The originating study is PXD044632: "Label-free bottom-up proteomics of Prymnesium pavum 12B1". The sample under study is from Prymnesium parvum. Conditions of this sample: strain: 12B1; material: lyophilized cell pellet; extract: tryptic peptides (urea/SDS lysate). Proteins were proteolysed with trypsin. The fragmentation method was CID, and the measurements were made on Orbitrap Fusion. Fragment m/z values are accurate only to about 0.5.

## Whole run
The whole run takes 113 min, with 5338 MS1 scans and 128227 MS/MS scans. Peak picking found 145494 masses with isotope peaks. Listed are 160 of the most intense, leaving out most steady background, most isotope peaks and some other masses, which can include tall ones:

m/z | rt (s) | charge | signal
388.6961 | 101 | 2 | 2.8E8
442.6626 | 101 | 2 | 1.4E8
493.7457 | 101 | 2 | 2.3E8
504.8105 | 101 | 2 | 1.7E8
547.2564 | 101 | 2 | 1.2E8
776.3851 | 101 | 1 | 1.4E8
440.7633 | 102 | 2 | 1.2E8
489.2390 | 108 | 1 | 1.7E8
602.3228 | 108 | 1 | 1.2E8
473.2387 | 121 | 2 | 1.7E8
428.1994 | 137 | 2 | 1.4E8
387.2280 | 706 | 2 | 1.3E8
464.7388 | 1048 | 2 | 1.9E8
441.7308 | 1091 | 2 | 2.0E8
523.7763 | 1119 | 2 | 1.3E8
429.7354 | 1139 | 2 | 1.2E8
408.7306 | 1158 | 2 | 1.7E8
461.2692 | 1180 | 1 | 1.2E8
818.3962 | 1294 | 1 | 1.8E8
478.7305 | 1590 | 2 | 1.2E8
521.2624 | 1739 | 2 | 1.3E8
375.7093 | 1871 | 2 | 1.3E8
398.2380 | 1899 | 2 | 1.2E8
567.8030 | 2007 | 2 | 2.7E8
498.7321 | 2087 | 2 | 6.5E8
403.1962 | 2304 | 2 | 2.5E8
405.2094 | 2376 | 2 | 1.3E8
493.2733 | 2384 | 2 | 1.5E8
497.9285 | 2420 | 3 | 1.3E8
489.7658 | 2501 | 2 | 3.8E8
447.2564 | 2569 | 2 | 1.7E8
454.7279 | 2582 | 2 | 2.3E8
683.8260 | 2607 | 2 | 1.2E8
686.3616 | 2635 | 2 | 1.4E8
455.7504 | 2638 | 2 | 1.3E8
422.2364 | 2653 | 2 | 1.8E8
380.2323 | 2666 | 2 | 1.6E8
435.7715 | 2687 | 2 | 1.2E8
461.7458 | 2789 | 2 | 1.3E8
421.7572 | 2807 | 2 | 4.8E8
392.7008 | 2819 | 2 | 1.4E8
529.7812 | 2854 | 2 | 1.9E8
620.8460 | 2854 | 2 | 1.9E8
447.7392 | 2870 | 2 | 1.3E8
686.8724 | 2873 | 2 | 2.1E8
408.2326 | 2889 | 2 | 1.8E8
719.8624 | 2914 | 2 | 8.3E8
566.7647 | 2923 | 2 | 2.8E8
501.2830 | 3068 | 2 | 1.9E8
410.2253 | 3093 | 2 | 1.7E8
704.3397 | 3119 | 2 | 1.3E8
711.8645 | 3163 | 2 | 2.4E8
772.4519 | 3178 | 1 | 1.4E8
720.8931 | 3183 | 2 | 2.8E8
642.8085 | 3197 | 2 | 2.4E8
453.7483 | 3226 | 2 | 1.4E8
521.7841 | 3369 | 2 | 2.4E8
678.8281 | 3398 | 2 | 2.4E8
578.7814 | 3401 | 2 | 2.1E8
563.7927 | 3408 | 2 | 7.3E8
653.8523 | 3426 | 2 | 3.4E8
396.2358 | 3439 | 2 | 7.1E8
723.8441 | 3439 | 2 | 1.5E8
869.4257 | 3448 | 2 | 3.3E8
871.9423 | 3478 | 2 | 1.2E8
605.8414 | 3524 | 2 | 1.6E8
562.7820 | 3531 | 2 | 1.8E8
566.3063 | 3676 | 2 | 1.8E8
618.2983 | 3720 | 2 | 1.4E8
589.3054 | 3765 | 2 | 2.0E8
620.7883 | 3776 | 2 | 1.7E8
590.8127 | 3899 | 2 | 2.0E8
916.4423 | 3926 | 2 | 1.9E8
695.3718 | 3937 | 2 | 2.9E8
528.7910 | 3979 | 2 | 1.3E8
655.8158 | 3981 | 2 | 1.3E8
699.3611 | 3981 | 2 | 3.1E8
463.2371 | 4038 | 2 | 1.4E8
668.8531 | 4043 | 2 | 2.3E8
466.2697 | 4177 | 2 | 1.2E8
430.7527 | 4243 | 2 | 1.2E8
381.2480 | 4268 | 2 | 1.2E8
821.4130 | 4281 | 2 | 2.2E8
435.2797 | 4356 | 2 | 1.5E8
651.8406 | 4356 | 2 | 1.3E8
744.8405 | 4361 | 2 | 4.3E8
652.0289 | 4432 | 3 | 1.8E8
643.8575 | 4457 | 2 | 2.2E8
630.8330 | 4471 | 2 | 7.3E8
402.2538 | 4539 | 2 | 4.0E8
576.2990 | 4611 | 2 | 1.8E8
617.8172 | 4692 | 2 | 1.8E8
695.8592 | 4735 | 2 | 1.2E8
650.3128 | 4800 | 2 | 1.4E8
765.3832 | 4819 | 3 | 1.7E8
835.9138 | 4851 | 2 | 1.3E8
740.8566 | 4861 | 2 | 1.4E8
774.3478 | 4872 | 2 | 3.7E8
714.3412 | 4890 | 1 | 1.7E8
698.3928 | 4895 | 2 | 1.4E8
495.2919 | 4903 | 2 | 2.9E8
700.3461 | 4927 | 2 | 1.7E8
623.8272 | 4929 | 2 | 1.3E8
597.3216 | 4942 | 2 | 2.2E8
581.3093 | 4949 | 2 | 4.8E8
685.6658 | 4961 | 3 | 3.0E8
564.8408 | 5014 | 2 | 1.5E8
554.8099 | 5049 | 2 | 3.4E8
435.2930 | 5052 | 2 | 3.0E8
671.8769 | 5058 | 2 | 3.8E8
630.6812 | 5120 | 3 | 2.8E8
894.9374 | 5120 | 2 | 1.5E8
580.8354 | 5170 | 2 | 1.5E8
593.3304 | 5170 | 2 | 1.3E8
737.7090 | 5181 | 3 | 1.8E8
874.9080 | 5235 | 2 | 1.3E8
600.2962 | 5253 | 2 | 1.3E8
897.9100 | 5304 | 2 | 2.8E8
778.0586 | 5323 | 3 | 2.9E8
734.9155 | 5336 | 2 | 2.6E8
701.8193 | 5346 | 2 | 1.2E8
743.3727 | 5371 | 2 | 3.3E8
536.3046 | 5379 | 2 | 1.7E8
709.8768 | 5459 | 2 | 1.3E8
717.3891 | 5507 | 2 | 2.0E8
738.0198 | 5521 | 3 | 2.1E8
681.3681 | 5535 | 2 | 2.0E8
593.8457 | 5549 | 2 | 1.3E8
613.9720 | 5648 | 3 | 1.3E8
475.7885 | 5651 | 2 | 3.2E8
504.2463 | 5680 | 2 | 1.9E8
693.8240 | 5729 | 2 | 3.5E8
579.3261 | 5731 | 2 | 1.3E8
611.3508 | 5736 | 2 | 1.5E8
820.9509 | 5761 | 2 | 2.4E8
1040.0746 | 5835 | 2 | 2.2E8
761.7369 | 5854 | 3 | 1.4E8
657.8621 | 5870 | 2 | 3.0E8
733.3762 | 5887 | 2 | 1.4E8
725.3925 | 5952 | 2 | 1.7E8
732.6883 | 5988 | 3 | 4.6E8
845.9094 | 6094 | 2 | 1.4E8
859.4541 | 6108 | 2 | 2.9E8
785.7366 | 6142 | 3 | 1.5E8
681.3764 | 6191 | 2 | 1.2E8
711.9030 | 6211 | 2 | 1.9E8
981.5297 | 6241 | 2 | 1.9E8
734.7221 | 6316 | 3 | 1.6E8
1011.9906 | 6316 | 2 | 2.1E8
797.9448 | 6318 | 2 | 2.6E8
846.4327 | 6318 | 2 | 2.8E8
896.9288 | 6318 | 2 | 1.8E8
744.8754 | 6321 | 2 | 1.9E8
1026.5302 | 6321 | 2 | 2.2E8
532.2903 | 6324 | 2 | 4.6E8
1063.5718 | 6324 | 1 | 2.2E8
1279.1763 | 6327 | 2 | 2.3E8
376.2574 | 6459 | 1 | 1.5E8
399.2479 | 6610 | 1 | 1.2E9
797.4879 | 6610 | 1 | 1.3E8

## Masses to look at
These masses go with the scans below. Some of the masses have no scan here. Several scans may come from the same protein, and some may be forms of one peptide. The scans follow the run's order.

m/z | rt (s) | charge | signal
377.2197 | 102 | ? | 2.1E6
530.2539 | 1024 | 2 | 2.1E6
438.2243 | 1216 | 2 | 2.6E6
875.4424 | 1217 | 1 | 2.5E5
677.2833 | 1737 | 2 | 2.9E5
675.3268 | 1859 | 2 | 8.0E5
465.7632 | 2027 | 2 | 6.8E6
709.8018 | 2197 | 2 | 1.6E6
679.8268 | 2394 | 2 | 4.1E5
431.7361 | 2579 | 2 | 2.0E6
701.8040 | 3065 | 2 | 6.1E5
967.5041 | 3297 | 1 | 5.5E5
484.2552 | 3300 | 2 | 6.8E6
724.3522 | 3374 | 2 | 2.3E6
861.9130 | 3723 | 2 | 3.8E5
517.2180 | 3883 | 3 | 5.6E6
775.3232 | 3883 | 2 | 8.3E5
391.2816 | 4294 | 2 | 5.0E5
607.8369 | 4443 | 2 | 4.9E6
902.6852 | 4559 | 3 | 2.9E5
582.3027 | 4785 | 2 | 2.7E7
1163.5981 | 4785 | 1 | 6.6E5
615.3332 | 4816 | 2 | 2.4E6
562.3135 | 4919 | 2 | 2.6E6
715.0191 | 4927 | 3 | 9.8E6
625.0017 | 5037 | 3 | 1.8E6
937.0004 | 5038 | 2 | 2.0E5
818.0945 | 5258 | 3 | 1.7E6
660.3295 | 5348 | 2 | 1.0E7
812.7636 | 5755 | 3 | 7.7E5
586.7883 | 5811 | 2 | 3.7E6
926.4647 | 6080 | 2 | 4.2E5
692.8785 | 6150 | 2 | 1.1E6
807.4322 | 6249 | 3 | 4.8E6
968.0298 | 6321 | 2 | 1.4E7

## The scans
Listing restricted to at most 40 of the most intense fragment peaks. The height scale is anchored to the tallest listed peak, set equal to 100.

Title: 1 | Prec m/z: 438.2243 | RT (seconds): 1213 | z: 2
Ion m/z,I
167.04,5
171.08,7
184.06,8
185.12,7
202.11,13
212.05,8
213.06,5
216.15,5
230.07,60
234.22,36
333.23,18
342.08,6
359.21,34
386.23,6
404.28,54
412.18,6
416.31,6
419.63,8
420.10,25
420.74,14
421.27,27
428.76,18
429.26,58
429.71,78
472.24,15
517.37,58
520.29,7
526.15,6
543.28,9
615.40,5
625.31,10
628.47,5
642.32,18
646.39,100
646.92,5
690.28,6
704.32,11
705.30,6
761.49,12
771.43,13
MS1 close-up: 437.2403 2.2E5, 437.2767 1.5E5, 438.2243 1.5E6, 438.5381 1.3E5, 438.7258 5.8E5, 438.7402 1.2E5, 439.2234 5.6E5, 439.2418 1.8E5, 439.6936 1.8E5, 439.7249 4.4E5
Fragment annotation:
y2 +SK: 234.22
y3 +V: 333.23
y4 +A: 404.28
y5 +I: 517.37
y6 +E: 646.39
y7 +D: 761.49
b2 +ND: 230.07
b3 +E: 359.21
b4 +I: 472.24
b5 +A: 543.28
b6 +V: 642.32
y2-H2O: 216.15
y4-H2O: 386.23
y6-H2O: 628.47
b2-H2O: 212.05
b3-NH3: 342.08
b5-NH3: 526.15
b6-NH3: 625.31
a2: 202.11
precursor-H2O 2+: 429.71
Top candidate: NDEIAVSK
How sure: 99%

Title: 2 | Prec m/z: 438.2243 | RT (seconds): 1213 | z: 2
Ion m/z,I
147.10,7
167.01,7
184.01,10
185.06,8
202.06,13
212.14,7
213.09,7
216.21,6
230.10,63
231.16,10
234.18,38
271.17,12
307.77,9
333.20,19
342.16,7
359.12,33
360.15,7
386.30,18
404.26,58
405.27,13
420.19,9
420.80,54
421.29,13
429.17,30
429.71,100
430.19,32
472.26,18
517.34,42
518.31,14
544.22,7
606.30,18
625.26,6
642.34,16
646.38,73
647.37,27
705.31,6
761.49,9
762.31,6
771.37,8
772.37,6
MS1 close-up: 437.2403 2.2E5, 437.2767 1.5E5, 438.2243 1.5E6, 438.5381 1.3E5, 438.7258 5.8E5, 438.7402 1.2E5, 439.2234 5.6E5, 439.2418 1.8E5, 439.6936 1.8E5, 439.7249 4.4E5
Same precursor as scan 1 and at about the same time. Recurring here: that scan's b4, b6, y2, y3, y4, y5, y6 and y7.
Fragment annotation:
y1 +K: 147.10
y2 +S: 234.18
y3 +V: 333.20
y4 +A: 404.26
y5 +I: 517.34
y6 +E: 646.38
y7 +D: 761.49
b2 +ND: 230.10
b3 +E: 359.12
b4 +I: 472.26
b6 +AV: 642.34
y2-H2O: 216.21
y4-H2O: 386.30
b2-H2O: 212.14
b2-NH3: 213.09
b3-NH3: 342.16
b6-NH3: 625.26
a2: 202.06
precursor-H2O 2+: 429.71
precursor-NH3 2+: 430.19
b3 isotope: 360.15
y4 isotope: 405.27
y5 isotope: 518.31
y6 isotope: 647.37
y7 isotope: 762.31
Top candidate: NDEIAVSK
How sure: 99%

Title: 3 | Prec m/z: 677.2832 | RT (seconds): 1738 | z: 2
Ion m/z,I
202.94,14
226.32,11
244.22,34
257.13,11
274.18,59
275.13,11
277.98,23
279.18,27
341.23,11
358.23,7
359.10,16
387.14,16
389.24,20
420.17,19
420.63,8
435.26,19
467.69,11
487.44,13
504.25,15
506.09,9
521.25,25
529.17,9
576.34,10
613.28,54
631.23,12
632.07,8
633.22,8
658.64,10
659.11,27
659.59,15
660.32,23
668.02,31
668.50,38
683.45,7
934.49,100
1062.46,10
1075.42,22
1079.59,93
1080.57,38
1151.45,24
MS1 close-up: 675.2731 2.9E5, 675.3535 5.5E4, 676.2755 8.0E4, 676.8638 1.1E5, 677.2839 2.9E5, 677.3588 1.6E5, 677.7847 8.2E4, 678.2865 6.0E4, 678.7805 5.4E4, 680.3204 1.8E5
Fragment annotation:
y2 +PY: 279.18
y3 +R: 435.26
y8: 934.49
y8 2+: 467.69
y10 +GC(+57.02): 1151.45
y10 2+: 576.34
b4: 420.17
b6 +PN: 631.23
b10: 1075.42
b6-H2O: 613.28
precursor-H2O 2+: 668.50
Top candidate: TTGC(+57.02)PNGC(+57.02)ARPY
How sure: 99%

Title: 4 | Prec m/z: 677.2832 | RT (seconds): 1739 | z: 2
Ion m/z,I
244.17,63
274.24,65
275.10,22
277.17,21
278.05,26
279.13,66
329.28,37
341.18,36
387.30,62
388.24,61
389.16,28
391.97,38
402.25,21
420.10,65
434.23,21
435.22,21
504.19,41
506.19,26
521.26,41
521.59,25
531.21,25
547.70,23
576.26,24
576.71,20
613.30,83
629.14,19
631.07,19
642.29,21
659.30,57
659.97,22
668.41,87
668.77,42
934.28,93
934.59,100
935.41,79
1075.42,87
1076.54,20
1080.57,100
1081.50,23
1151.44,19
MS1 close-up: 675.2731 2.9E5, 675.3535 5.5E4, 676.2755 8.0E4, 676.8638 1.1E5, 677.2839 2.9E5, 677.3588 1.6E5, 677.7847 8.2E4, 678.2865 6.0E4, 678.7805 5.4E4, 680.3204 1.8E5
The same precursor as scan 3 and at about the same time. Recurring here: scan 3's b4, b6, b10, y2, y3, y8, y10 and y10 2+.
Fragment annotation:
y2 +PY: 279.13
y3 +R: 435.22
y4 +A: 506.19
y8: 934.28
y9 2+ +C(+57.02): 547.70
y10 +G: 1151.44
y10 2+: 576.26
b4: 420.10
b6 +PN: 631.07
b10: 1075.42
b4-H2O: 402.25
precursor-H2O 2+: 668.41
b10 isotope: 1076.54
Top candidate: TTGC(+57.02)PNGC(+57.02)ARPY
How sure: 99%

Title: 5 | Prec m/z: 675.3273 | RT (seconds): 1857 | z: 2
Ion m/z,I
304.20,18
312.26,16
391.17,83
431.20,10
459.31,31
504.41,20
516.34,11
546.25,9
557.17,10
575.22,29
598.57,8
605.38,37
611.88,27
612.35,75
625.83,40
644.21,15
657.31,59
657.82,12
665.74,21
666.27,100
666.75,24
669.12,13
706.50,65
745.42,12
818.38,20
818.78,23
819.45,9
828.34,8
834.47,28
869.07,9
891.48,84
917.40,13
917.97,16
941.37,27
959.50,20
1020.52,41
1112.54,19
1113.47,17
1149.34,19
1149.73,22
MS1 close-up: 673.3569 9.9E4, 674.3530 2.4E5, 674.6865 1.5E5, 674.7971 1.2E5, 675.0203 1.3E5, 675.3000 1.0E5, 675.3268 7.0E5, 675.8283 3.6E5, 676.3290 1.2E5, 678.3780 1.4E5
Fragment annotation:
y2 +ER: 304.20
y3 +S: 391.17
y4 +L: 504.41
y5 +T: 605.38
y6 +T: 706.50
y7 +Q: 834.47
y8 +G: 891.48
y9 +E: 1020.52
y10 2+ +E: 575.22
y11 2+ +T: 625.83
b4: 459.31
b5 +G: 516.34
b6 +Q: 644.21
b7 +T: 745.42
b9 +TL: 959.50
b3-H2O: 312.26
b8-H2O: 828.34
a4: 431.20
a8: 818.38
precursor-H2O 2+: 666.27
Top candidate: VTEEGQTTLSER
How sure: 99%

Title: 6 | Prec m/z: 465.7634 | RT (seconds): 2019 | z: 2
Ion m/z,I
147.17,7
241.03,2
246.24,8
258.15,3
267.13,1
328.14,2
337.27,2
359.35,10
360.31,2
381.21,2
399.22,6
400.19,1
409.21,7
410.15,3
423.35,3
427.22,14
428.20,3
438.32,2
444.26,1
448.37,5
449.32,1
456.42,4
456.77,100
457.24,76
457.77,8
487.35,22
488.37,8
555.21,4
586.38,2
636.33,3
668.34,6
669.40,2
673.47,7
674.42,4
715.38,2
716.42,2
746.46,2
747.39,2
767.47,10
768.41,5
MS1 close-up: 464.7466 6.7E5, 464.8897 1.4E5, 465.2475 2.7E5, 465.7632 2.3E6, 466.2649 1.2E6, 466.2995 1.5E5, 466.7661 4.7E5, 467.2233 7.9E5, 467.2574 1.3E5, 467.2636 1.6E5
Fragment annotation:
y1 +K: 147.17
y2 +V: 246.24
y3 +L: 359.35
y4 +Q: 487.35
y5 +V: 586.38
y6 +S: 673.47
b2 +QE: 258.15
b4 +SV: 444.26
b2-NH3: 241.03
b3-NH3: 328.14
b4-NH3: 427.22
b5-NH3: 555.21
b6-NH3: 668.34
b7-NH3: 767.47
precursor-H2O 2+: 456.77
y3 isotope: 360.31
b4-NH3 isotope: 428.20
y4 isotope: 488.37
b6-NH3 isotope: 669.40
y6 isotope: 674.42
b7-NH3 isotope: 768.41
Top candidate: QESVQLVK
How sure: 99%

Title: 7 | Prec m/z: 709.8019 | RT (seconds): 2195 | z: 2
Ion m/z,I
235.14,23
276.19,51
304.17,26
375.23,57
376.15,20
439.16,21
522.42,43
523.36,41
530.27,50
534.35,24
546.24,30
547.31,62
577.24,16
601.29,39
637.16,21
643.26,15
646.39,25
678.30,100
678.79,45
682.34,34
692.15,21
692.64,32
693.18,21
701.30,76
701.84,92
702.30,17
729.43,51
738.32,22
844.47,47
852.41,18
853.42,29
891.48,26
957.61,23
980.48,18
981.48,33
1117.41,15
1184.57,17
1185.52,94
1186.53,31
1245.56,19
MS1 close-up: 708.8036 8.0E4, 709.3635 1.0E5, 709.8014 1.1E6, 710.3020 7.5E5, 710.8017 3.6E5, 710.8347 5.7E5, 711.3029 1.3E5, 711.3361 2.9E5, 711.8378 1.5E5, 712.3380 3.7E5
Fragment annotation:
y2 +TR: 276.19
y3 +V: 375.23
y4 +F: 522.42
y5 +D: 637.16
y6 +T: 738.32
y7 +N: 852.41
y8 +Q: 980.48
y10 +GM(+15.99): 1184.57
b2 +SM(+15.99): 235.14
b4 +GM(+15.99): 439.16
y3 isotope: 376.15
Top candidate: SM(+15.99)GM(+15.99)QNTDFVTR
How sure: 99%

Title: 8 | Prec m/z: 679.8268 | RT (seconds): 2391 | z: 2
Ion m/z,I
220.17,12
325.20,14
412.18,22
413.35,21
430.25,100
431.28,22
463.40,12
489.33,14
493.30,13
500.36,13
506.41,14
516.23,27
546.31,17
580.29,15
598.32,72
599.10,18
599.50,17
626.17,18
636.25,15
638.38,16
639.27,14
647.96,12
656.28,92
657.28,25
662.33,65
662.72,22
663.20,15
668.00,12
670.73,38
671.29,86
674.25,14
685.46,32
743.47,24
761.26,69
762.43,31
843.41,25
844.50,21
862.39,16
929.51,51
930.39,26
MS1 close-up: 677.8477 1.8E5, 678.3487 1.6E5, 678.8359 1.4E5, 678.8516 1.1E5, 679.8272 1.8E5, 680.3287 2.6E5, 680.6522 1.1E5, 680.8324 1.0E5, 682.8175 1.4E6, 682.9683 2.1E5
Fragment annotation:
y2 +NS: 220.17
y4 +PL: 430.25
y6 +PA: 598.32
y7 +S: 685.46
y9 +SA: 843.41
b5: 516.23
b7 +SA: 674.25
b8 +S: 761.26
b10 +PA: 929.51
y4-H2O: 412.18
y6-H2O: 580.29
b7-H2O: 656.28
precursor-H2O 2+: 671.29
y4 isotope: 431.28
b8 isotope: 762.43
b10 isotope: 930.39
Top candidate: QTSAQSASPAPLNS
How sure: 90%

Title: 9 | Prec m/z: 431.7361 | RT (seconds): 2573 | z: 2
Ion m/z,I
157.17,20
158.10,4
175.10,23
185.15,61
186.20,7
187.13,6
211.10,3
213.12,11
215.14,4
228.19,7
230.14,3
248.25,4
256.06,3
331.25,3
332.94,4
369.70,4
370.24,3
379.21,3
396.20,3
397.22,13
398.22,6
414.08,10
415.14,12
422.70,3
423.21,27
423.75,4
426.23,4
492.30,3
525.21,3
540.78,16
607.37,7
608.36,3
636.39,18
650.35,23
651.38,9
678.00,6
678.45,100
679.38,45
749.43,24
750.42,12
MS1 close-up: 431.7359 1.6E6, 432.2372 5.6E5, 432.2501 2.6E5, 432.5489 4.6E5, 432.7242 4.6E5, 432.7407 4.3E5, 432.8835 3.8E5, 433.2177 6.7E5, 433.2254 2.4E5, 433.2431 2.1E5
Fragment annotation:
y2 +TK: 248.25
y3 +M: 379.21
y4 +L: 492.30
y5 +D: 607.37
y6 +A: 678.45
y7 +A: 749.43
b2 +IA: 185.15
b3 +A: 256.06
y2-H2O: 230.14
a2: 157.17
a3: 228.19
y5 isotope: 608.36
y6 isotope: 679.38
y7 isotope: 750.42
Top candidate: IAADLMTK
How sure: 99%

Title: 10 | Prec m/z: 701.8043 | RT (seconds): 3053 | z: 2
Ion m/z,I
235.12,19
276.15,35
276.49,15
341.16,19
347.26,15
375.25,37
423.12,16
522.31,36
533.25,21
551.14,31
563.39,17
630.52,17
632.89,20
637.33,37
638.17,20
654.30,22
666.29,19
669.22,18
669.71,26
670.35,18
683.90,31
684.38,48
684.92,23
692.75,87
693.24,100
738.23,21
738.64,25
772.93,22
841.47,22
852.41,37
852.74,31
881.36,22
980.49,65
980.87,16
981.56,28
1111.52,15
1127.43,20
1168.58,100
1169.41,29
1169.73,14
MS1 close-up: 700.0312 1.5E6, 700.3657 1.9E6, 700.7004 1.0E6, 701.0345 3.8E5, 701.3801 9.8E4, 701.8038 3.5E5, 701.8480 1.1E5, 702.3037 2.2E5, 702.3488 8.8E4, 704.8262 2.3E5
Against scan 7, this peptide measures about 16.00 Da lighter. Shared peaks include that scan's b2, y2, y3, y4, y5, y7 and y8. Shifted by that mass: scan 7's b4 to 423.12, y10 to 1168.58.
Fragment annotation:
y2 +TR: 276.15
y3 +V: 375.25
y4 +F: 522.31
y5 +D: 637.33
y7 +NT: 852.41
y8 +Q: 980.49
y9 +M: 1111.52
y10 +G: 1168.58
b2 +SM(+15.99): 235.12
b4 +GM: 423.12
b5 +Q: 551.14
b8 +NTD: 881.36
b10 +FV: 1127.43
b5-H2O: 533.25
precursor-H2O 2+: 693.24
y5 isotope: 638.17
y10 isotope: 1169.41
Top candidate: SM(+15.99)GMQNTDFVTR
How sure: 99%

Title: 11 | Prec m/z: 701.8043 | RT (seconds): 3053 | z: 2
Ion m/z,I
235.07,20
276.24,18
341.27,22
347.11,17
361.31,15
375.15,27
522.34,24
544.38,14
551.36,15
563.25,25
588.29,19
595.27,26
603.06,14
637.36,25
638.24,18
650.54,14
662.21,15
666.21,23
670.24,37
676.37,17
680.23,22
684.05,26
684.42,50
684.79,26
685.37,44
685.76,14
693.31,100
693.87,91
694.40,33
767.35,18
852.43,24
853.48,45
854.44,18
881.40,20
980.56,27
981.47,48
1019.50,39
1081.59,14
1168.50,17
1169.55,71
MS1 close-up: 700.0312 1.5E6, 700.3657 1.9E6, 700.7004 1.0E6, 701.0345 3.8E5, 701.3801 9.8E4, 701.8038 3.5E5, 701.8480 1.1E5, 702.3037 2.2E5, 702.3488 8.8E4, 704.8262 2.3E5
Same precursor as scan 10 and at about the same time. Shared peaks include scan 10's b8, y2, y3, y4, y5, y7, y8 and y10.
Fragment annotation:
y2 +TR: 276.24
y3 +V: 375.15
y4 +F: 522.34
y5 +D: 637.36
y7 +NT: 852.43
y8 +Q: 980.56
y10 +GM: 1168.50
b2 +SM(+15.99): 235.07
b5 +GMQ: 551.36
b8 +NTD: 881.40
Top candidate: SM(+15.99)GMQNTDFVTR
How sure: 98%

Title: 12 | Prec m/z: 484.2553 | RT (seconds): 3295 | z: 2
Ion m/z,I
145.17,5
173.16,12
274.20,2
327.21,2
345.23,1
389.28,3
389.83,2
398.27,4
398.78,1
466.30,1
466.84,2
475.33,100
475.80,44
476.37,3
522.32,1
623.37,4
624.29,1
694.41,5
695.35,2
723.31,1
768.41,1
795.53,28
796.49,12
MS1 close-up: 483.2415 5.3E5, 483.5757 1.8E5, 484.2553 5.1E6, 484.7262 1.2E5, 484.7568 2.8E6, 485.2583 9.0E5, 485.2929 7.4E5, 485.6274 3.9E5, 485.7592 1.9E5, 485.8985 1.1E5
Fragment annotation:
y5: 623.37
y6 +A: 694.41
y7 +T: 795.53
y7 2+: 398.27
b2 +TA: 173.16
b3 +T: 274.20
b4 +A: 345.23
b4-H2O: 327.21
a2: 145.17
precursor-H2O 2+: 475.33
y5 isotope: 624.29
y6 isotope: 695.35
y7 isotope: 796.49
Top candidate: TATATDIFK
How sure: 99%

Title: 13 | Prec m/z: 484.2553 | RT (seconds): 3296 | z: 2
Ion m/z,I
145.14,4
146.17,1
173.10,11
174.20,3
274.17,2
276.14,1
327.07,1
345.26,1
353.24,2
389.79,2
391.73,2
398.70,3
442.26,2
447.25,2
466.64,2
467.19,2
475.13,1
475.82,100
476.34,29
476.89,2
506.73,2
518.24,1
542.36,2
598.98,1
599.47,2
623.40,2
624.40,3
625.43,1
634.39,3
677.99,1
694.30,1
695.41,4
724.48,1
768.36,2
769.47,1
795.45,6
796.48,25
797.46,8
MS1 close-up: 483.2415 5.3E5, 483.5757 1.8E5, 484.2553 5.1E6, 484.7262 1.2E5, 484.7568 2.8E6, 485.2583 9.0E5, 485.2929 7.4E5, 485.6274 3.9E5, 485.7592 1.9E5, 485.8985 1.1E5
Fragment annotation:
y7: 795.45
b2 +TA: 173.10
a2: 145.14
Top candidate: TATATDIFK
How sure: 90%

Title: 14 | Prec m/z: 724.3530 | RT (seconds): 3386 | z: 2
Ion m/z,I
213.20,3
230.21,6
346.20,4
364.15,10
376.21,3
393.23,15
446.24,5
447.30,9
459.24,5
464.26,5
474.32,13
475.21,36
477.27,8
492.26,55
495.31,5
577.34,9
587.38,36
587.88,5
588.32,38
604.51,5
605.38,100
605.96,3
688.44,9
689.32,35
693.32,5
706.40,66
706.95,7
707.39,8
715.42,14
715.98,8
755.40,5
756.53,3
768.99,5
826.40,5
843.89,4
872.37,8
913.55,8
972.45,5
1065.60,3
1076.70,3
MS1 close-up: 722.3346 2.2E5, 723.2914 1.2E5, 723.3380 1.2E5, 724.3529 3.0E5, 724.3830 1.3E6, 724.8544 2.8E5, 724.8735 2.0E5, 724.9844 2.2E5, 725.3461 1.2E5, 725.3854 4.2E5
Fragment annotation:
y4: 446.24
y7 +PLV: 755.40
y8 +A: 826.40
y9 +S: 913.55
y10 +Y: 1076.70
y13 2+ +NDA: 689.32
b7: 693.32
b6-NH3: 605.38
precursor-H2O 2+: 715.42
Top candidate: ANDAYSAPLVSDPK
How sure: 90%

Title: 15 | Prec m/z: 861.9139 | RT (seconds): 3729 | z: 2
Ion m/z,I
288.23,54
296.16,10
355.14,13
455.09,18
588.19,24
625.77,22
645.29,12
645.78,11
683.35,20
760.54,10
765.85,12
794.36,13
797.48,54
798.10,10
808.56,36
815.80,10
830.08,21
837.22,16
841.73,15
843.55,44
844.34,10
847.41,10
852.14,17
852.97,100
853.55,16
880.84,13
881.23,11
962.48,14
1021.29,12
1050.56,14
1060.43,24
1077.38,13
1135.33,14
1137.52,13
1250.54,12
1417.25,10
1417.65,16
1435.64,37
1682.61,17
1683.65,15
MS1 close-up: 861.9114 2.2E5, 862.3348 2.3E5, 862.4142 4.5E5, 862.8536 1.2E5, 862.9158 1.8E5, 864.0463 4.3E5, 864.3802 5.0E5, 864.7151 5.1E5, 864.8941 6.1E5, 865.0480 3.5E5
Fragment annotation:
y2 +LR: 288.23
y5 +QGD: 588.19
y7 +YG: 808.56
y9 +NK: 1050.56
y10 +S: 1137.52
y11 +L: 1250.54
y11 2+: 625.77
y12 2+ +D: 683.35
y14 2+ +LD: 797.48
b10: 1135.33
b13 +QGD: 1435.64
b4-H2O: 455.09
b9-H2O: 1060.43
b13-H2O: 1417.65
y6 or a6: 645.29
precursor-H2O 2+: 852.97
Top candidate: ELDDLSNKYGQGDLR
How sure: 99%

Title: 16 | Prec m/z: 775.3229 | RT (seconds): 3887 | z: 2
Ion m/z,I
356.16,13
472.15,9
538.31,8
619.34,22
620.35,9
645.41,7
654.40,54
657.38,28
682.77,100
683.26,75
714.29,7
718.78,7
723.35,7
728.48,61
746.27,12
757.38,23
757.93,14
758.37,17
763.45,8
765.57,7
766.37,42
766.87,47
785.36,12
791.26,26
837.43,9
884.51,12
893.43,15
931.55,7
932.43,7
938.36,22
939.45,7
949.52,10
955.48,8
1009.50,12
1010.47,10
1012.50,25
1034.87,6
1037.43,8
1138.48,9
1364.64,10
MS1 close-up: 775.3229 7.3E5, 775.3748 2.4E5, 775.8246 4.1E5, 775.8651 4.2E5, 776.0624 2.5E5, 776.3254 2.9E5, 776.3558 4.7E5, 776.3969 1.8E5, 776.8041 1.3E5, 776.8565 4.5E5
Fragment annotation:
y3 +C(+57.02)HR: 472.15
y4 +F: 619.34
y6 +GD: 791.26
y7 +F: 938.36
y8 +A: 1009.50
y9 +E: 1138.48
y11 +PE: 1364.64
y11 2+: 682.77
y12 2+ +A: 718.78
b9: 931.55
precursor-H2O 2+: 766.37
y4 isotope: 620.35
y7 isotope: 939.45
Top candidate: NAPEEAFGDFC(+57.02)HR
How sure: 99%

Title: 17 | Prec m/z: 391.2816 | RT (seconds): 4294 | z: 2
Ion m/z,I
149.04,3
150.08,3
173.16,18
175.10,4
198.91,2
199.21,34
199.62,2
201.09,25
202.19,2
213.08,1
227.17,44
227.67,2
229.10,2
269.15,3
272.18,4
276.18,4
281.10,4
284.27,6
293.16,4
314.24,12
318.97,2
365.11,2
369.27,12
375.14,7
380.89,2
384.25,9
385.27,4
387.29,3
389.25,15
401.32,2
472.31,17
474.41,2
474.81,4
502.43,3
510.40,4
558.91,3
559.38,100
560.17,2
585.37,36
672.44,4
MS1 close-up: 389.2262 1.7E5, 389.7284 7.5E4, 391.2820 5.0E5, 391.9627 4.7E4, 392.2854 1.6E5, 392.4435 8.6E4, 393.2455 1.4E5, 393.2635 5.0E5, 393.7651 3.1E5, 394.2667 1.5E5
Fragment annotation: nothing assigned
Top candidate: unidentified

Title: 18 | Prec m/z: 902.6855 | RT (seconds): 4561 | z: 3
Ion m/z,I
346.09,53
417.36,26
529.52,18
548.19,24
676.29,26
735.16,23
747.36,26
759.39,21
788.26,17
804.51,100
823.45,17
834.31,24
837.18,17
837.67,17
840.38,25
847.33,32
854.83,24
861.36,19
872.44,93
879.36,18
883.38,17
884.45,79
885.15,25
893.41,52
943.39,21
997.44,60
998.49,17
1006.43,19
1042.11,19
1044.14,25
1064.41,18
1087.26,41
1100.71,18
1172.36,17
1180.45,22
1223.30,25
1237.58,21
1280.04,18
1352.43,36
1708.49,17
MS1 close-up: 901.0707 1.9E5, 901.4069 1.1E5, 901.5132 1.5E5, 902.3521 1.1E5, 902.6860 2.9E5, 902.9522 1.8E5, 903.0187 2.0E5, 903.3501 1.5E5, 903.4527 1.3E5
Fragment annotation:
y4: 346.09
y6 +MA: 548.19
y7 +Q: 676.29
y8 +A: 747.36
y9 +S: 834.31
y10 +Y: 997.44
b8: 837.18
b12: 1223.30
b13 +E: 1352.43
b17: 1708.49
b17 2+: 854.83
b23 2+: 1180.45
b25 2+ +GG: 1237.58
y18-H2O 2+: 861.36
b20-H2O 2+: 1006.43
y10 isotope: 998.49
Top candidate: GGDC(+57.02)TAC(+57.02)DEGEAEGEGIYSAQMAGGGR selected as M+1
How sure: 90%

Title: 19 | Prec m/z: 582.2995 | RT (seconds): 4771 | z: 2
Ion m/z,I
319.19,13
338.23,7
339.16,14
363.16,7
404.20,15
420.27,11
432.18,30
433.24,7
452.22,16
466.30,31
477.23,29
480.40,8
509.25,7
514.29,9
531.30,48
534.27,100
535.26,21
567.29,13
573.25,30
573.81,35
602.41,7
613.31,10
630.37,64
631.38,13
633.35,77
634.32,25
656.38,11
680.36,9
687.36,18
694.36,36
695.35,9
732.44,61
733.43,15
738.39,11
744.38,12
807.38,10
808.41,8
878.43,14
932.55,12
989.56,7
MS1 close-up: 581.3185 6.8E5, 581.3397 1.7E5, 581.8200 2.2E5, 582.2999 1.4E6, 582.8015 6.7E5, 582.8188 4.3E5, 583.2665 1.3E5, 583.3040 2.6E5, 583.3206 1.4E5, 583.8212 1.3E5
Fragment annotation:
y3 +MGR: 363.16
y4 +G: 420.27
y5 +G: 477.23
y6 +G: 534.27
y7 +V: 633.35
y8 +V: 732.44
y10 2+ +NI: 480.40
b3 +GFN: 319.19
b4 +I: 432.18
b5 +V: 531.30
b6 +V: 630.37
b7 +G: 687.36
b8 +G: 744.38
b10 +GM: 932.55
b11 +G: 989.56
b5-NH3: 514.29
b6-NH3: 613.31
a4: 404.20
a6: 602.41
precursor-H2O 2+: 573.25
b4 isotope: 433.24
y6 isotope: 535.26
b6 isotope: 631.38
y7 isotope: 634.32
y8 isotope: 733.43
Top candidate: GFNIVVGGGMGR
How sure: 99%

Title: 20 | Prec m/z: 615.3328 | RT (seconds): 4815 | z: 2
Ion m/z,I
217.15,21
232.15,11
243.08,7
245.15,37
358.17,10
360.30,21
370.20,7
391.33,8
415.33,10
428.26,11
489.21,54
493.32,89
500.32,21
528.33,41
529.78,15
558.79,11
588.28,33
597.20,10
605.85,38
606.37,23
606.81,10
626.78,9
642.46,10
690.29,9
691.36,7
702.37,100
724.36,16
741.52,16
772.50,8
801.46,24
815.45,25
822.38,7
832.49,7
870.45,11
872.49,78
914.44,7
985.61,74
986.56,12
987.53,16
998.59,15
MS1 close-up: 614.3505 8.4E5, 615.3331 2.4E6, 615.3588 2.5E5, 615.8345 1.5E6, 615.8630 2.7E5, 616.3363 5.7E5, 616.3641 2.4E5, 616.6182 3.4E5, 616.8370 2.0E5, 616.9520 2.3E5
Fragment annotation:
y2 +GR: 232.15
y3 +Q: 360.30
y4 +E: 489.21
y5 +V: 588.28
y6 +N: 702.37
y7 +I: 815.45
y8 +G: 872.49
y9 +L: 985.61
y9 2+: 493.32
y10 2+ +M: 558.79
b2 +LM: 245.15
b3 +L: 358.17
b4 +G: 415.33
b5 +I: 528.33
b6 +N: 642.46
b7 +V: 741.52
b8 +E: 870.45
b9 +Q: 998.59
b7-NH3: 724.36
a2: 217.15
a5: 500.32
precursor-H2O 2+: 605.85
y9 isotope: 986.56
Top candidate: LMLGINVEQGR
How sure: 99%

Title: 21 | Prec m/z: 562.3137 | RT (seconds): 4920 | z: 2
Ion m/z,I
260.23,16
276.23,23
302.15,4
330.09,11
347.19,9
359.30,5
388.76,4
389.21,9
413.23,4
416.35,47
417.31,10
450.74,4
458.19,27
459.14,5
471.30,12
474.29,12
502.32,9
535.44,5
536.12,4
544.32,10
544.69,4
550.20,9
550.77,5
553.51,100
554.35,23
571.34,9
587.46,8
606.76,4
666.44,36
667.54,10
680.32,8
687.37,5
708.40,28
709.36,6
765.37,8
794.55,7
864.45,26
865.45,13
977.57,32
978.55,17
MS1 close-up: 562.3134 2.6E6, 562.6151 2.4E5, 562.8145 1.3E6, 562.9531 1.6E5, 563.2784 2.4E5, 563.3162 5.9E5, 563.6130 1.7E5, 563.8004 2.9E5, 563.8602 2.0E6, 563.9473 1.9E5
Fragment annotation:
y2 +LK: 260.23
y3 +V: 359.30
y4 +G: 416.35
y6 +LH: 666.44
y7 +Q: 794.55
y8 2+ +F: 471.30
b3 +(-17.03)-QAF: 330.09
b4 +Q: 458.19
b5 +L: 571.34
b6 +H: 708.40
b7 +G: 765.37
b8 +V: 864.45
b9 +L: 977.57
y5-H2O: 535.44
a3: 302.15
a6: 680.32
y4 isotope: 417.31
b4 isotope: 459.14
y6 isotope: 667.54
b6 isotope: 709.36
b8 isotope: 865.45
b9 isotope: 978.55
Top candidate: (-17.03)-QAFQLHGVLK
How sure: 99%

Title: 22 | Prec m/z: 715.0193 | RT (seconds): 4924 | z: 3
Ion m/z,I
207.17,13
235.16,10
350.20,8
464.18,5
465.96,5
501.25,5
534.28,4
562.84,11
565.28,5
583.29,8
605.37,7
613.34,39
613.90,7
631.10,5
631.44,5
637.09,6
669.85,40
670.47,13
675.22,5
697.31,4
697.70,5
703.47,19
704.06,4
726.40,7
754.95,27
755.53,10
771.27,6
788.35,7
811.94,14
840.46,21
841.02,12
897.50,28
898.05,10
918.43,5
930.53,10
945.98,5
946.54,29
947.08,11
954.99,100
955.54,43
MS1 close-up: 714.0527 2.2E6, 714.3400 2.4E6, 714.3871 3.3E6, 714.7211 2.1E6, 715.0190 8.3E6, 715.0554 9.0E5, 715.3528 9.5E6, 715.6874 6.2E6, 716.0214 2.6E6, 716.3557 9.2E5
Fragment annotation:
y5: 605.37
y8 +PVE: 930.53
y8 2+: 465.96
y9 2+ +H: 534.28
y10 2+ +G: 562.84
y11 2+ +T: 613.34
y12 2+ +I: 669.85
y13 2+ +I: 726.40
y14 2+ +G: 754.95
y15 2+ +N: 811.94
y16 2+ +G: 840.46
y17 2+ +N: 897.50
y18 2+ +D: 954.99
y18 3+: 637.09
b2 +SF: 235.16
b3 +D: 350.20
b4 +N: 464.18
b9: 918.43
y18-H2O 2+: 945.98
b7-NH3: 675.22
b8-NH3: 788.35
b10-H2O 2+: 501.25
a2: 207.17
Top candidate: SFDNGNGIITGHPVEPLYGR
How sure: 99%

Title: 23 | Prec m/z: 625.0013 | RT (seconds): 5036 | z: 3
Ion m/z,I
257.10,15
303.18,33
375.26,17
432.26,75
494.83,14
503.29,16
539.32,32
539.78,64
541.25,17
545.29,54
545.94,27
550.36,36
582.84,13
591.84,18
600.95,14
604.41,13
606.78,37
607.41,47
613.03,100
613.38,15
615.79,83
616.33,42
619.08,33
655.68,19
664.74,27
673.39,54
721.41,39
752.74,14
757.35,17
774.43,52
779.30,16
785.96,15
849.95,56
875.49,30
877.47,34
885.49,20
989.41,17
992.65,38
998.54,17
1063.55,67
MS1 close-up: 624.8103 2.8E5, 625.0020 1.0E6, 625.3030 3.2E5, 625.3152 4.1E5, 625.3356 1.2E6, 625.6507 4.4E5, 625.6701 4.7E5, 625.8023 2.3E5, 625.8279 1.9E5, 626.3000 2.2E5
Fragment annotation:
y2 +QR: 303.18
y3 +E: 432.26
y4 +L: 545.29
y5 +Q: 673.39
y6 +T: 774.43
y7 +T: 875.49
y8 2+ +L: 494.83
b8: 885.49
b9 +L: 998.54
b10 2+ +T: 550.36
b11 2+ +T: 600.95
b12 2+ +Q: 664.74
b13 2+ +L: 721.41
b14 2+ +E: 785.96
b15 2+ +Q: 849.95
y6-NH3: 757.35
b10-H2O 2+: 541.25
b11-H2O 2+: 591.84
precursor-H2O 3+: 619.08
Top candidate: KLESQIGELTTQLEQR
How sure: 99%

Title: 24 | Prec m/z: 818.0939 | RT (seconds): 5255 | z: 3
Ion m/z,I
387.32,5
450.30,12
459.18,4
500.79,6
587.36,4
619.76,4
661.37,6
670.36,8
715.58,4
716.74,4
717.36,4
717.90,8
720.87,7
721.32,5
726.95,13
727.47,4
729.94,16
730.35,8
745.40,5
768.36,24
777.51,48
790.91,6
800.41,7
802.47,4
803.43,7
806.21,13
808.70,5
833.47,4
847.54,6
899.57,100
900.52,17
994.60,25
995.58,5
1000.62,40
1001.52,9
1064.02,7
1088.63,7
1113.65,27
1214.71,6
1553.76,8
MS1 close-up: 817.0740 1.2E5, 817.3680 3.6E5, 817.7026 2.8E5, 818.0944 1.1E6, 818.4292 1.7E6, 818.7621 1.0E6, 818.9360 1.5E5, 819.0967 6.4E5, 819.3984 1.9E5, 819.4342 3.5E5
Fragment annotation:
y3 +VLR: 387.32
y5 +SI: 587.36
y6 +Q: 715.58
y7 +S: 802.47
y8 +P: 899.57
y8 2+: 450.30
y9 +T: 1000.62
y9 2+: 500.79
y11 +TL: 1214.71
y13 2+ +PM(+15.99): 729.94
y14 2+ +M(+15.99): 803.43
y18 2+: 1064.02
b7: 847.54
b8 +M(+15.99): 994.60
b10 2+ +PM(+15.99): 619.76
b11 2+ +T: 670.36
b12 2+ +L: 726.95
b13 +T: 1553.76
b13 2+: 777.51
b11-H2O 2+: 661.37
b12-H2O 2+: 717.90
b13-H2O 2+: 768.36
y10 or y19 2+: 1113.65
y8 isotope: 900.52
b8 isotope: 995.58
y9 isotope: 1001.52
Top candidate: LLVDKYDM(+15.99)PM(+15.99)TLTPSQSIVLR
How sure: 99%

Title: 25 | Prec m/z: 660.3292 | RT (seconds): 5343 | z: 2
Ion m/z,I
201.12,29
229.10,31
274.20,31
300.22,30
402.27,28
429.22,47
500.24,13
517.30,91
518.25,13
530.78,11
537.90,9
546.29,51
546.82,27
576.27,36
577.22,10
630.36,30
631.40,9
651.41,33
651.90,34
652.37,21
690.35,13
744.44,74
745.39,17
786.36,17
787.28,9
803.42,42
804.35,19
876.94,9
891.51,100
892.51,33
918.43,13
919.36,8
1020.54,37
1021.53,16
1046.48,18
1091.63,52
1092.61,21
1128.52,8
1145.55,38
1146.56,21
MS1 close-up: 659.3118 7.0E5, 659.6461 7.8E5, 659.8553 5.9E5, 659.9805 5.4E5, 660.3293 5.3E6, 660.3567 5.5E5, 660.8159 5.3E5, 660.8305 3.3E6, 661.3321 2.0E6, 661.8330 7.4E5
Fragment annotation:
y2 +VR: 274.20
y3 +Q: 402.27
y4 +D: 517.30
y5 +L: 630.36
y6 +N: 744.44
y7 +F: 891.51
y8 +E: 1020.54
y9 +A: 1091.63
y9 2+: 546.29
b2 +DI: 229.10
b3 +A: 300.22
b4 +E: 429.22
b5 +F: 576.27
b6 +N: 690.35
b7 +L: 803.42
b8 +D: 918.43
b9 +Q: 1046.48
b10 +V: 1145.55
y4-NH3: 500.24
b7-NH3: 786.36
b10-NH3: 1128.52
a2: 201.12
precursor-H2O 2+: 651.41
y4 isotope: 518.25
b5 isotope: 577.22
y5 isotope: 631.40
y6 isotope: 745.39
b7-NH3 isotope: 787.28
b7 isotope: 804.35
y7 isotope: 892.51
b8 isotope: 919.36
y8 isotope: 1021.53
y9 isotope: 1092.61
b10 isotope: 1146.56
Top candidate: DIAEFNLDQVR
How sure: 99%

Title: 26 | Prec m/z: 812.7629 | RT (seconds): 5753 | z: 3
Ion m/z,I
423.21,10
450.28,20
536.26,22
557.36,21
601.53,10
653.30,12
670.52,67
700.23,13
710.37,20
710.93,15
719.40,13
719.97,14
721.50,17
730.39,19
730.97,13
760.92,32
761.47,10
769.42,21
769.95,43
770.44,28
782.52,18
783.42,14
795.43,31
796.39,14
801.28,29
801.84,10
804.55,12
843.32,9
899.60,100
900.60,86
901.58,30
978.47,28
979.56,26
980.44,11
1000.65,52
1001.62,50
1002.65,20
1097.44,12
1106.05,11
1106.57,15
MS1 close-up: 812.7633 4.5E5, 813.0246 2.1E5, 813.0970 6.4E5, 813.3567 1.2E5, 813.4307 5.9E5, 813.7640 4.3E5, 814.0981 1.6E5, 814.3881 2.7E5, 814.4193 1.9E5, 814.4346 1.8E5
Compared with scan 24, this peptide measures about 15.99 Da lighter. The peaks in common include scan 24's y8, y8 2+, y9 and y13 2+. Moved by the same mass, divided by the ion's charge: scan 24's b8 to 978.47, y14 2+ to 795.43.
Fragment annotation:
y8: 899.60
y8 2+: 450.28
y9 +T: 1000.65
y10 2+ +L: 557.36
y13 2+ +PM(+15.99)T: 730.39
y14 2+ +M: 795.43
y19 2+: 1106.05
b8: 978.47
b4-H2O: 423.21
Top candidate: LLVDKYDMPM(+15.99)TLTPSQSIVLR
How sure: 75%
Other contenders: LLVDKYDM(+15.99)PMTLTPSQSIVLR 15%

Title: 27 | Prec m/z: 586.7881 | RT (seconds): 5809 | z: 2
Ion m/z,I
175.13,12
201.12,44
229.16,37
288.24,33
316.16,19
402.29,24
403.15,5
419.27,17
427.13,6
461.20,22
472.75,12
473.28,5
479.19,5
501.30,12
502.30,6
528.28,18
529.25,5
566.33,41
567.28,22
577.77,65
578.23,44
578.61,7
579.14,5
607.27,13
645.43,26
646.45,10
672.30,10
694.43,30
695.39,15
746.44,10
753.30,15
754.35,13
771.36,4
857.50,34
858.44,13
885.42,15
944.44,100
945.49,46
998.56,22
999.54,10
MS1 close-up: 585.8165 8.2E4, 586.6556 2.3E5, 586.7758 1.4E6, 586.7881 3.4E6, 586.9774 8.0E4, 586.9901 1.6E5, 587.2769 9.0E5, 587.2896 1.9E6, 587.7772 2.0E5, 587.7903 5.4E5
Fragment annotation:
y1 +R: 175.13
y2 +L: 288.24
y3 +M: 419.27
y4 +F: 566.33
y5 +Q: 694.43
y6 +Y: 857.50
y7 +S: 944.44
y7 2+: 472.75
b2 +DL: 229.16
b3 +S: 316.16
b4 +Y: 479.19
b5 +Q: 607.27
b7 +FM: 885.42
b8 +L: 998.56
y3-NH3: 402.29
b4-H2O: 461.20
a2: 201.12
precursor-H2O 2+: 577.77
y3-NH3 isotope: 403.15
y5 isotope: 695.39
y6 isotope: 858.44
y7 isotope: 945.49
b8 isotope: 999.54
Top candidate: DLSYQFMLR
How sure: 99%

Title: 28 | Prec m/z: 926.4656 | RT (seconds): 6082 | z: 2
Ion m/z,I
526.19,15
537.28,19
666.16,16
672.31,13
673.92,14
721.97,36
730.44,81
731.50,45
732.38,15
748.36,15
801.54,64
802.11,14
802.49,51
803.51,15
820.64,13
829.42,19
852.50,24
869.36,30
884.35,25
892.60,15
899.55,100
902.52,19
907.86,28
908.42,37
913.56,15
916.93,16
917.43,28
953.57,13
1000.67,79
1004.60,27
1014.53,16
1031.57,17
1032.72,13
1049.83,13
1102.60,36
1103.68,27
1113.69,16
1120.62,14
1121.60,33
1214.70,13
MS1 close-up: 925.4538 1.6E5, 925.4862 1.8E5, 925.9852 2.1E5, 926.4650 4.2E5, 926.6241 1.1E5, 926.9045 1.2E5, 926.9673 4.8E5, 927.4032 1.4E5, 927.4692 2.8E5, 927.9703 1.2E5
Against scan 24, this peptide measures about 600.34 Da lighter. The peaks in common include scan 24's y8, y9 and y11. Shifted by that mass: that scan's b13 to 953.57 (b8 here).
Fragment annotation:
y8: 899.55
y9 +T: 1000.67
y10 +L: 1113.69
y11 +T: 1214.70
y13 2+ +PM: 721.97
b7: 852.50
b8 +T: 953.57
precursor-H2O 2+: 917.43
Top candidate: YDMPMTLTPSQSIVLR
How sure: 90%

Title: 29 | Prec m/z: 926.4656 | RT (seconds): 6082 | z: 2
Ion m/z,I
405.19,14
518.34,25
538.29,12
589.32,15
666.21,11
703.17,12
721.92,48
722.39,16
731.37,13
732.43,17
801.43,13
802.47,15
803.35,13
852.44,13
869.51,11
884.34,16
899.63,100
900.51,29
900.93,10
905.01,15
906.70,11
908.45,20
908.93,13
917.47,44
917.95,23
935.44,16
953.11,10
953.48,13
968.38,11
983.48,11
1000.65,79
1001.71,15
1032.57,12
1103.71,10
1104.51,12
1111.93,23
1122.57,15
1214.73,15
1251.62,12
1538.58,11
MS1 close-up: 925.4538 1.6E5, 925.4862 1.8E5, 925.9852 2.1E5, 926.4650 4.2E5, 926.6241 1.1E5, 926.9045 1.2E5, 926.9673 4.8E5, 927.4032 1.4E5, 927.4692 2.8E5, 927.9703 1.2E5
The same precursor as scan 28 and at about the same time. Shared peaks include scan 28's b7, b8, y8, y9, y11 and y13 2+.
Fragment annotation:
y7: 802.47
y8 +P: 899.63
y9 +T: 1000.65
y11 +TL: 1214.73
y13 2+ +PM: 721.92
b7: 852.44
b8 +T: 953.48
b8-H2O: 935.44
b9-H2O: 1032.57
precursor-H2O 2+: 917.47
y8 isotope: 900.51
y9 isotope: 1001.71
Top candidate: YDMPMTLTPSQSIVLR
How sure: 90%

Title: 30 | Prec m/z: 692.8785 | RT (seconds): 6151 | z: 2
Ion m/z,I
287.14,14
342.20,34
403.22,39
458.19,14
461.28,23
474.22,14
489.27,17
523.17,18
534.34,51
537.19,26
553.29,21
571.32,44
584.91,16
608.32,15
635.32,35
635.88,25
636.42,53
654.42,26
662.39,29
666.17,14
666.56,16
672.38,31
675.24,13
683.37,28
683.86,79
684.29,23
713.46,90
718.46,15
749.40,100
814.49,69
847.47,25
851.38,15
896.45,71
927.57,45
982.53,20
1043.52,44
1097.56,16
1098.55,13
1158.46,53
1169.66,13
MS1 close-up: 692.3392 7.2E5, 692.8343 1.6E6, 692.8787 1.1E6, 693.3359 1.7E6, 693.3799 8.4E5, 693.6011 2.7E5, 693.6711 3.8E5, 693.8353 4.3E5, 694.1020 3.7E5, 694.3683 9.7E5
Fragment annotation:
y3 +WIR: 474.22
y6 +PAA: 713.46
y7 +T: 814.49
y8 +L: 927.57
y10 +EL: 1169.66
b5: 458.19
b6 +L: 571.32
b7 +T: 672.38
b11: 1097.56
b6-H2O: 553.29
b7-H2O: 654.42
precursor-H2O 2+: 683.86
b11 isotope: 1098.55
Top candidate: ASGELLTPAAWIR
How sure: 99%

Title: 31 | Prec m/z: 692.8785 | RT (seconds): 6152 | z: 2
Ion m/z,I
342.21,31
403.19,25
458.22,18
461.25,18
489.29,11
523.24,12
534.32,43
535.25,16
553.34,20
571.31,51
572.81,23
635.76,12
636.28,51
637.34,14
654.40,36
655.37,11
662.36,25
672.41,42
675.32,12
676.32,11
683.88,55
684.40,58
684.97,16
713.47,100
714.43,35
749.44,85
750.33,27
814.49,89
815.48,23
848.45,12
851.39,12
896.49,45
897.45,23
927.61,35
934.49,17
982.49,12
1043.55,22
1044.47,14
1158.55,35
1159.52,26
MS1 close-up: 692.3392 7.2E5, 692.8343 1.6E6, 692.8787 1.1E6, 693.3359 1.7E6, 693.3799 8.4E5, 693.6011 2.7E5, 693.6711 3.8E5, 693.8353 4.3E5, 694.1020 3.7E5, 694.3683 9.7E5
The same precursor as scan 30 and at about the same time. Recurring here: that scan's b5, b6, b7, y6, y7 and y8.
Fragment annotation:
y6: 713.47
y7 +T: 814.49
y8 +L: 927.61
b5: 458.22
b6 +L: 571.31
b7 +T: 672.41
b6-H2O: 553.34
b7-H2O: 654.40
precursor-H2O 2+: 683.88
b7-H2O isotope: 655.37
y6 isotope: 714.43
y7 isotope: 815.48
Top candidate: ASGELLTPAAWIR
How sure: 90%

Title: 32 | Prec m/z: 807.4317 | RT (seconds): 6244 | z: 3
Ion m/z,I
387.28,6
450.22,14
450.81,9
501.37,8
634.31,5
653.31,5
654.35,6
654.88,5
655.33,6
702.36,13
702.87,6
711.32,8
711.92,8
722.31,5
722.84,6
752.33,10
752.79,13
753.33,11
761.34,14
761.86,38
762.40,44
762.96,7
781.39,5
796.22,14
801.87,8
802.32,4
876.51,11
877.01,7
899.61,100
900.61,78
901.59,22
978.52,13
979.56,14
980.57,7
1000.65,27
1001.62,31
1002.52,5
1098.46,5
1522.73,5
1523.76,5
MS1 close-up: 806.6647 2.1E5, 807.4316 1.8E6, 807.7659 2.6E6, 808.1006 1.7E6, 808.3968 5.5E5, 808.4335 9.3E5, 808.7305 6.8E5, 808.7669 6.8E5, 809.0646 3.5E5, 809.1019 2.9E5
Compared with scan 24, this peptide measures about 31.99 Da lighter. Recurring here: scan 24's y3, y8, y8 2+ and y9. Moved by the same mass, divided by the ion's charge: that scan's b11 2+ to 654.35, b12 2+ to 711.32, b13 2+ to 761.86.
Fragment annotation:
y3 +VLR: 387.28
y8: 899.61
y8 2+: 450.22
y9 +T: 1000.65
y13 2+: 722.31
b8: 978.52
b11 2+ +PMT: 654.35
b12 2+ +L: 711.32
b13 2+ +T: 761.86
b13-H2O 2+: 752.33
b12-NH3 2+ or b12-H2O 2+: 702.36
precursor-H2O 3+: 801.87
Top candidate: LLVDKYDMPMTLTPSQSIVLR
How sure: 90%

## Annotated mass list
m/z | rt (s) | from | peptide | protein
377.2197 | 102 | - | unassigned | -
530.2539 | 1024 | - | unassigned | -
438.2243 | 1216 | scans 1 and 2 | NDEIAVSK | Assimilatory sulfite reductase (ferredoxin) (A0AB34IV53)
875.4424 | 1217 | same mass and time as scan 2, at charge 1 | NDEIAVSK | Assimilatory sulfite reductase (ferredoxin) (A0AB34IV53)
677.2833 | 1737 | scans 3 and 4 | TTGC(+57.02)PNGC(+57.02)ARPY | Assimilatory sulfite reductase (ferredoxin) (A0AB34IV53)
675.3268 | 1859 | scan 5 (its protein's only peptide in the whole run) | VTEEGQTTLSER | NadR/Ttd14 AAA domain-containing protein (A0AB34ID34) (rests on one peptide)
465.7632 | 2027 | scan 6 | QESVQLVK | Assimilatory sulfite reductase (ferredoxin) (A0AB34IV53)
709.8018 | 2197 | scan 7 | SM(+15.99)GM(+15.99)QNTDFVTR | Assimilatory sulfite reductase (ferredoxin) (A0AB34IV53)
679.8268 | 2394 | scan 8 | QTSAQSASPAPLNS | Glutamate--cysteine ligase (A0AB34JW61)
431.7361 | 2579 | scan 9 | IAADLMTK | Glutamate--cysteine ligase (A0AB34JW61)
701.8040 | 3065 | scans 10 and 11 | SM(+15.99)GMQNTDFVTR | Assimilatory sulfite reductase (ferredoxin) (A0AB34IV53)
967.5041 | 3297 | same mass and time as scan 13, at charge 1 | TATATDIFK | Assimilatory sulfite reductase (ferredoxin) (A0AB34IV53)
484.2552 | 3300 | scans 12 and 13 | TATATDIFK | Assimilatory sulfite reductase (ferredoxin) (A0AB34IV53)
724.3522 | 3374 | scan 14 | ANDAYSAPLVSDPK | Glutamate--cysteine ligase (A0AB34JW61)
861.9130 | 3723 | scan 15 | ELDDLSNKYGQGDLR | Assimilatory sulfite reductase (ferredoxin) (A0AB34IV53)
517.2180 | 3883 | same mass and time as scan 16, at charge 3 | NAPEEAFGDFC(+57.02)HR | Assimilatory sulfite reductase (ferredoxin) (A0AB34IV53)
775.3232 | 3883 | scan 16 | NAPEEAFGDFC(+57.02)HR | Assimilatory sulfite reductase (ferredoxin) (A0AB34IV53)
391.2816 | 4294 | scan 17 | unassigned | -
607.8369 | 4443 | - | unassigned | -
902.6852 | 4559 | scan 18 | GGDC(+57.02)TAC(+57.02)DEGEAEGEGIYSAQMAGGGR selected as M+1 | Glutamate--cysteine ligase (A0AB34JW61)
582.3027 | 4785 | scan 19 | GFNIVVGGGMGR | Assimilatory sulfite reductase (ferredoxin) (A0AB34IV53)
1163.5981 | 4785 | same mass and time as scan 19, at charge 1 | GFNIVVGGGMGR | Assimilatory sulfite reductase (ferredoxin) (A0AB34IV53)
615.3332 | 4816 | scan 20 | LMLGINVEQGR | Assimilatory sulfite reductase (ferredoxin) (A0AB34IV53)
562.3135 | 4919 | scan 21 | (-17.03)-QAFQLHGVLK | Assimilatory sulfite reductase (ferredoxin) (A0AB34IV53)
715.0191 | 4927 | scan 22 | SFDNGNGIITGHPVEPLYGR | Assimilatory sulfite reductase (ferredoxin) (A0AB34IV53)
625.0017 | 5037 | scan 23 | KLESQIGELTTQLEQR | Glutamate--cysteine ligase (A0AB34JW61)
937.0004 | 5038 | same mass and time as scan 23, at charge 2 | KLESQIGELTTQLEQR | Glutamate--cysteine ligase (A0AB34JW61)
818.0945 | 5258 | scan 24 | LLVDKYDM(+15.99)PM(+15.99)TLTPSQSIVLR | Assimilatory sulfite reductase (ferredoxin) (A0AB34IV53)
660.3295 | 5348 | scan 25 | DIAEFNLDQVR | Assimilatory sulfite reductase (ferredoxin) (A0AB34IV53)
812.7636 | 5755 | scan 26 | LLVDKYDMPM(+15.99)TLTPSQSIVLR (site uncertain) | Assimilatory sulfite reductase (ferredoxin) (A0AB34IV53)
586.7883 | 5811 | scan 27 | DLSYQFMLR | Assimilatory sulfite reductase (ferredoxin) (A0AB34IV53)
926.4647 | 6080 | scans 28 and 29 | YDMPMTLTPSQSIVLR | Assimilatory sulfite reductase (ferredoxin) (A0AB34IV53)
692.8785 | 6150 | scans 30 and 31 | ASGELLTPAAWIR | Glutamate--cysteine ligase (A0AB34JW61)
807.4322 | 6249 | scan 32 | LLVDKYDMPMTLTPSQSIVLR | Assimilatory sulfite reductase (ferredoxin) (A0AB34IV53)
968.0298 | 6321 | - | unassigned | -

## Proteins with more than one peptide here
- Scans 1, 2, 3, 4, 6, 7, 10, 11, 12, 13, 15, 16, 19, 20, 21, 22, 24, 25, 26, 27, 28, 29 and 32: 15 peptides of Assimilatory sulfite reductase (ferredoxin) (AB1Y20_008650, A0AB34IV53). These scans cover residues 80-87, 103-110, 136-144, 159-173, 178-187, 268-298, 339-350, 447-457, 472-492, 557-580, 607-615 and 637-649 of its 720 residues.
- Scans 8, 9, 14, 18, 23, 30 and 31: 6 peptides of Glutamate--cysteine ligase (AB1Y20_020018, A0AB34JW61). These scans cover residues 331-357, 625-637, 656-663, 688-701, 728-743 and 761-774 of its 774 residues.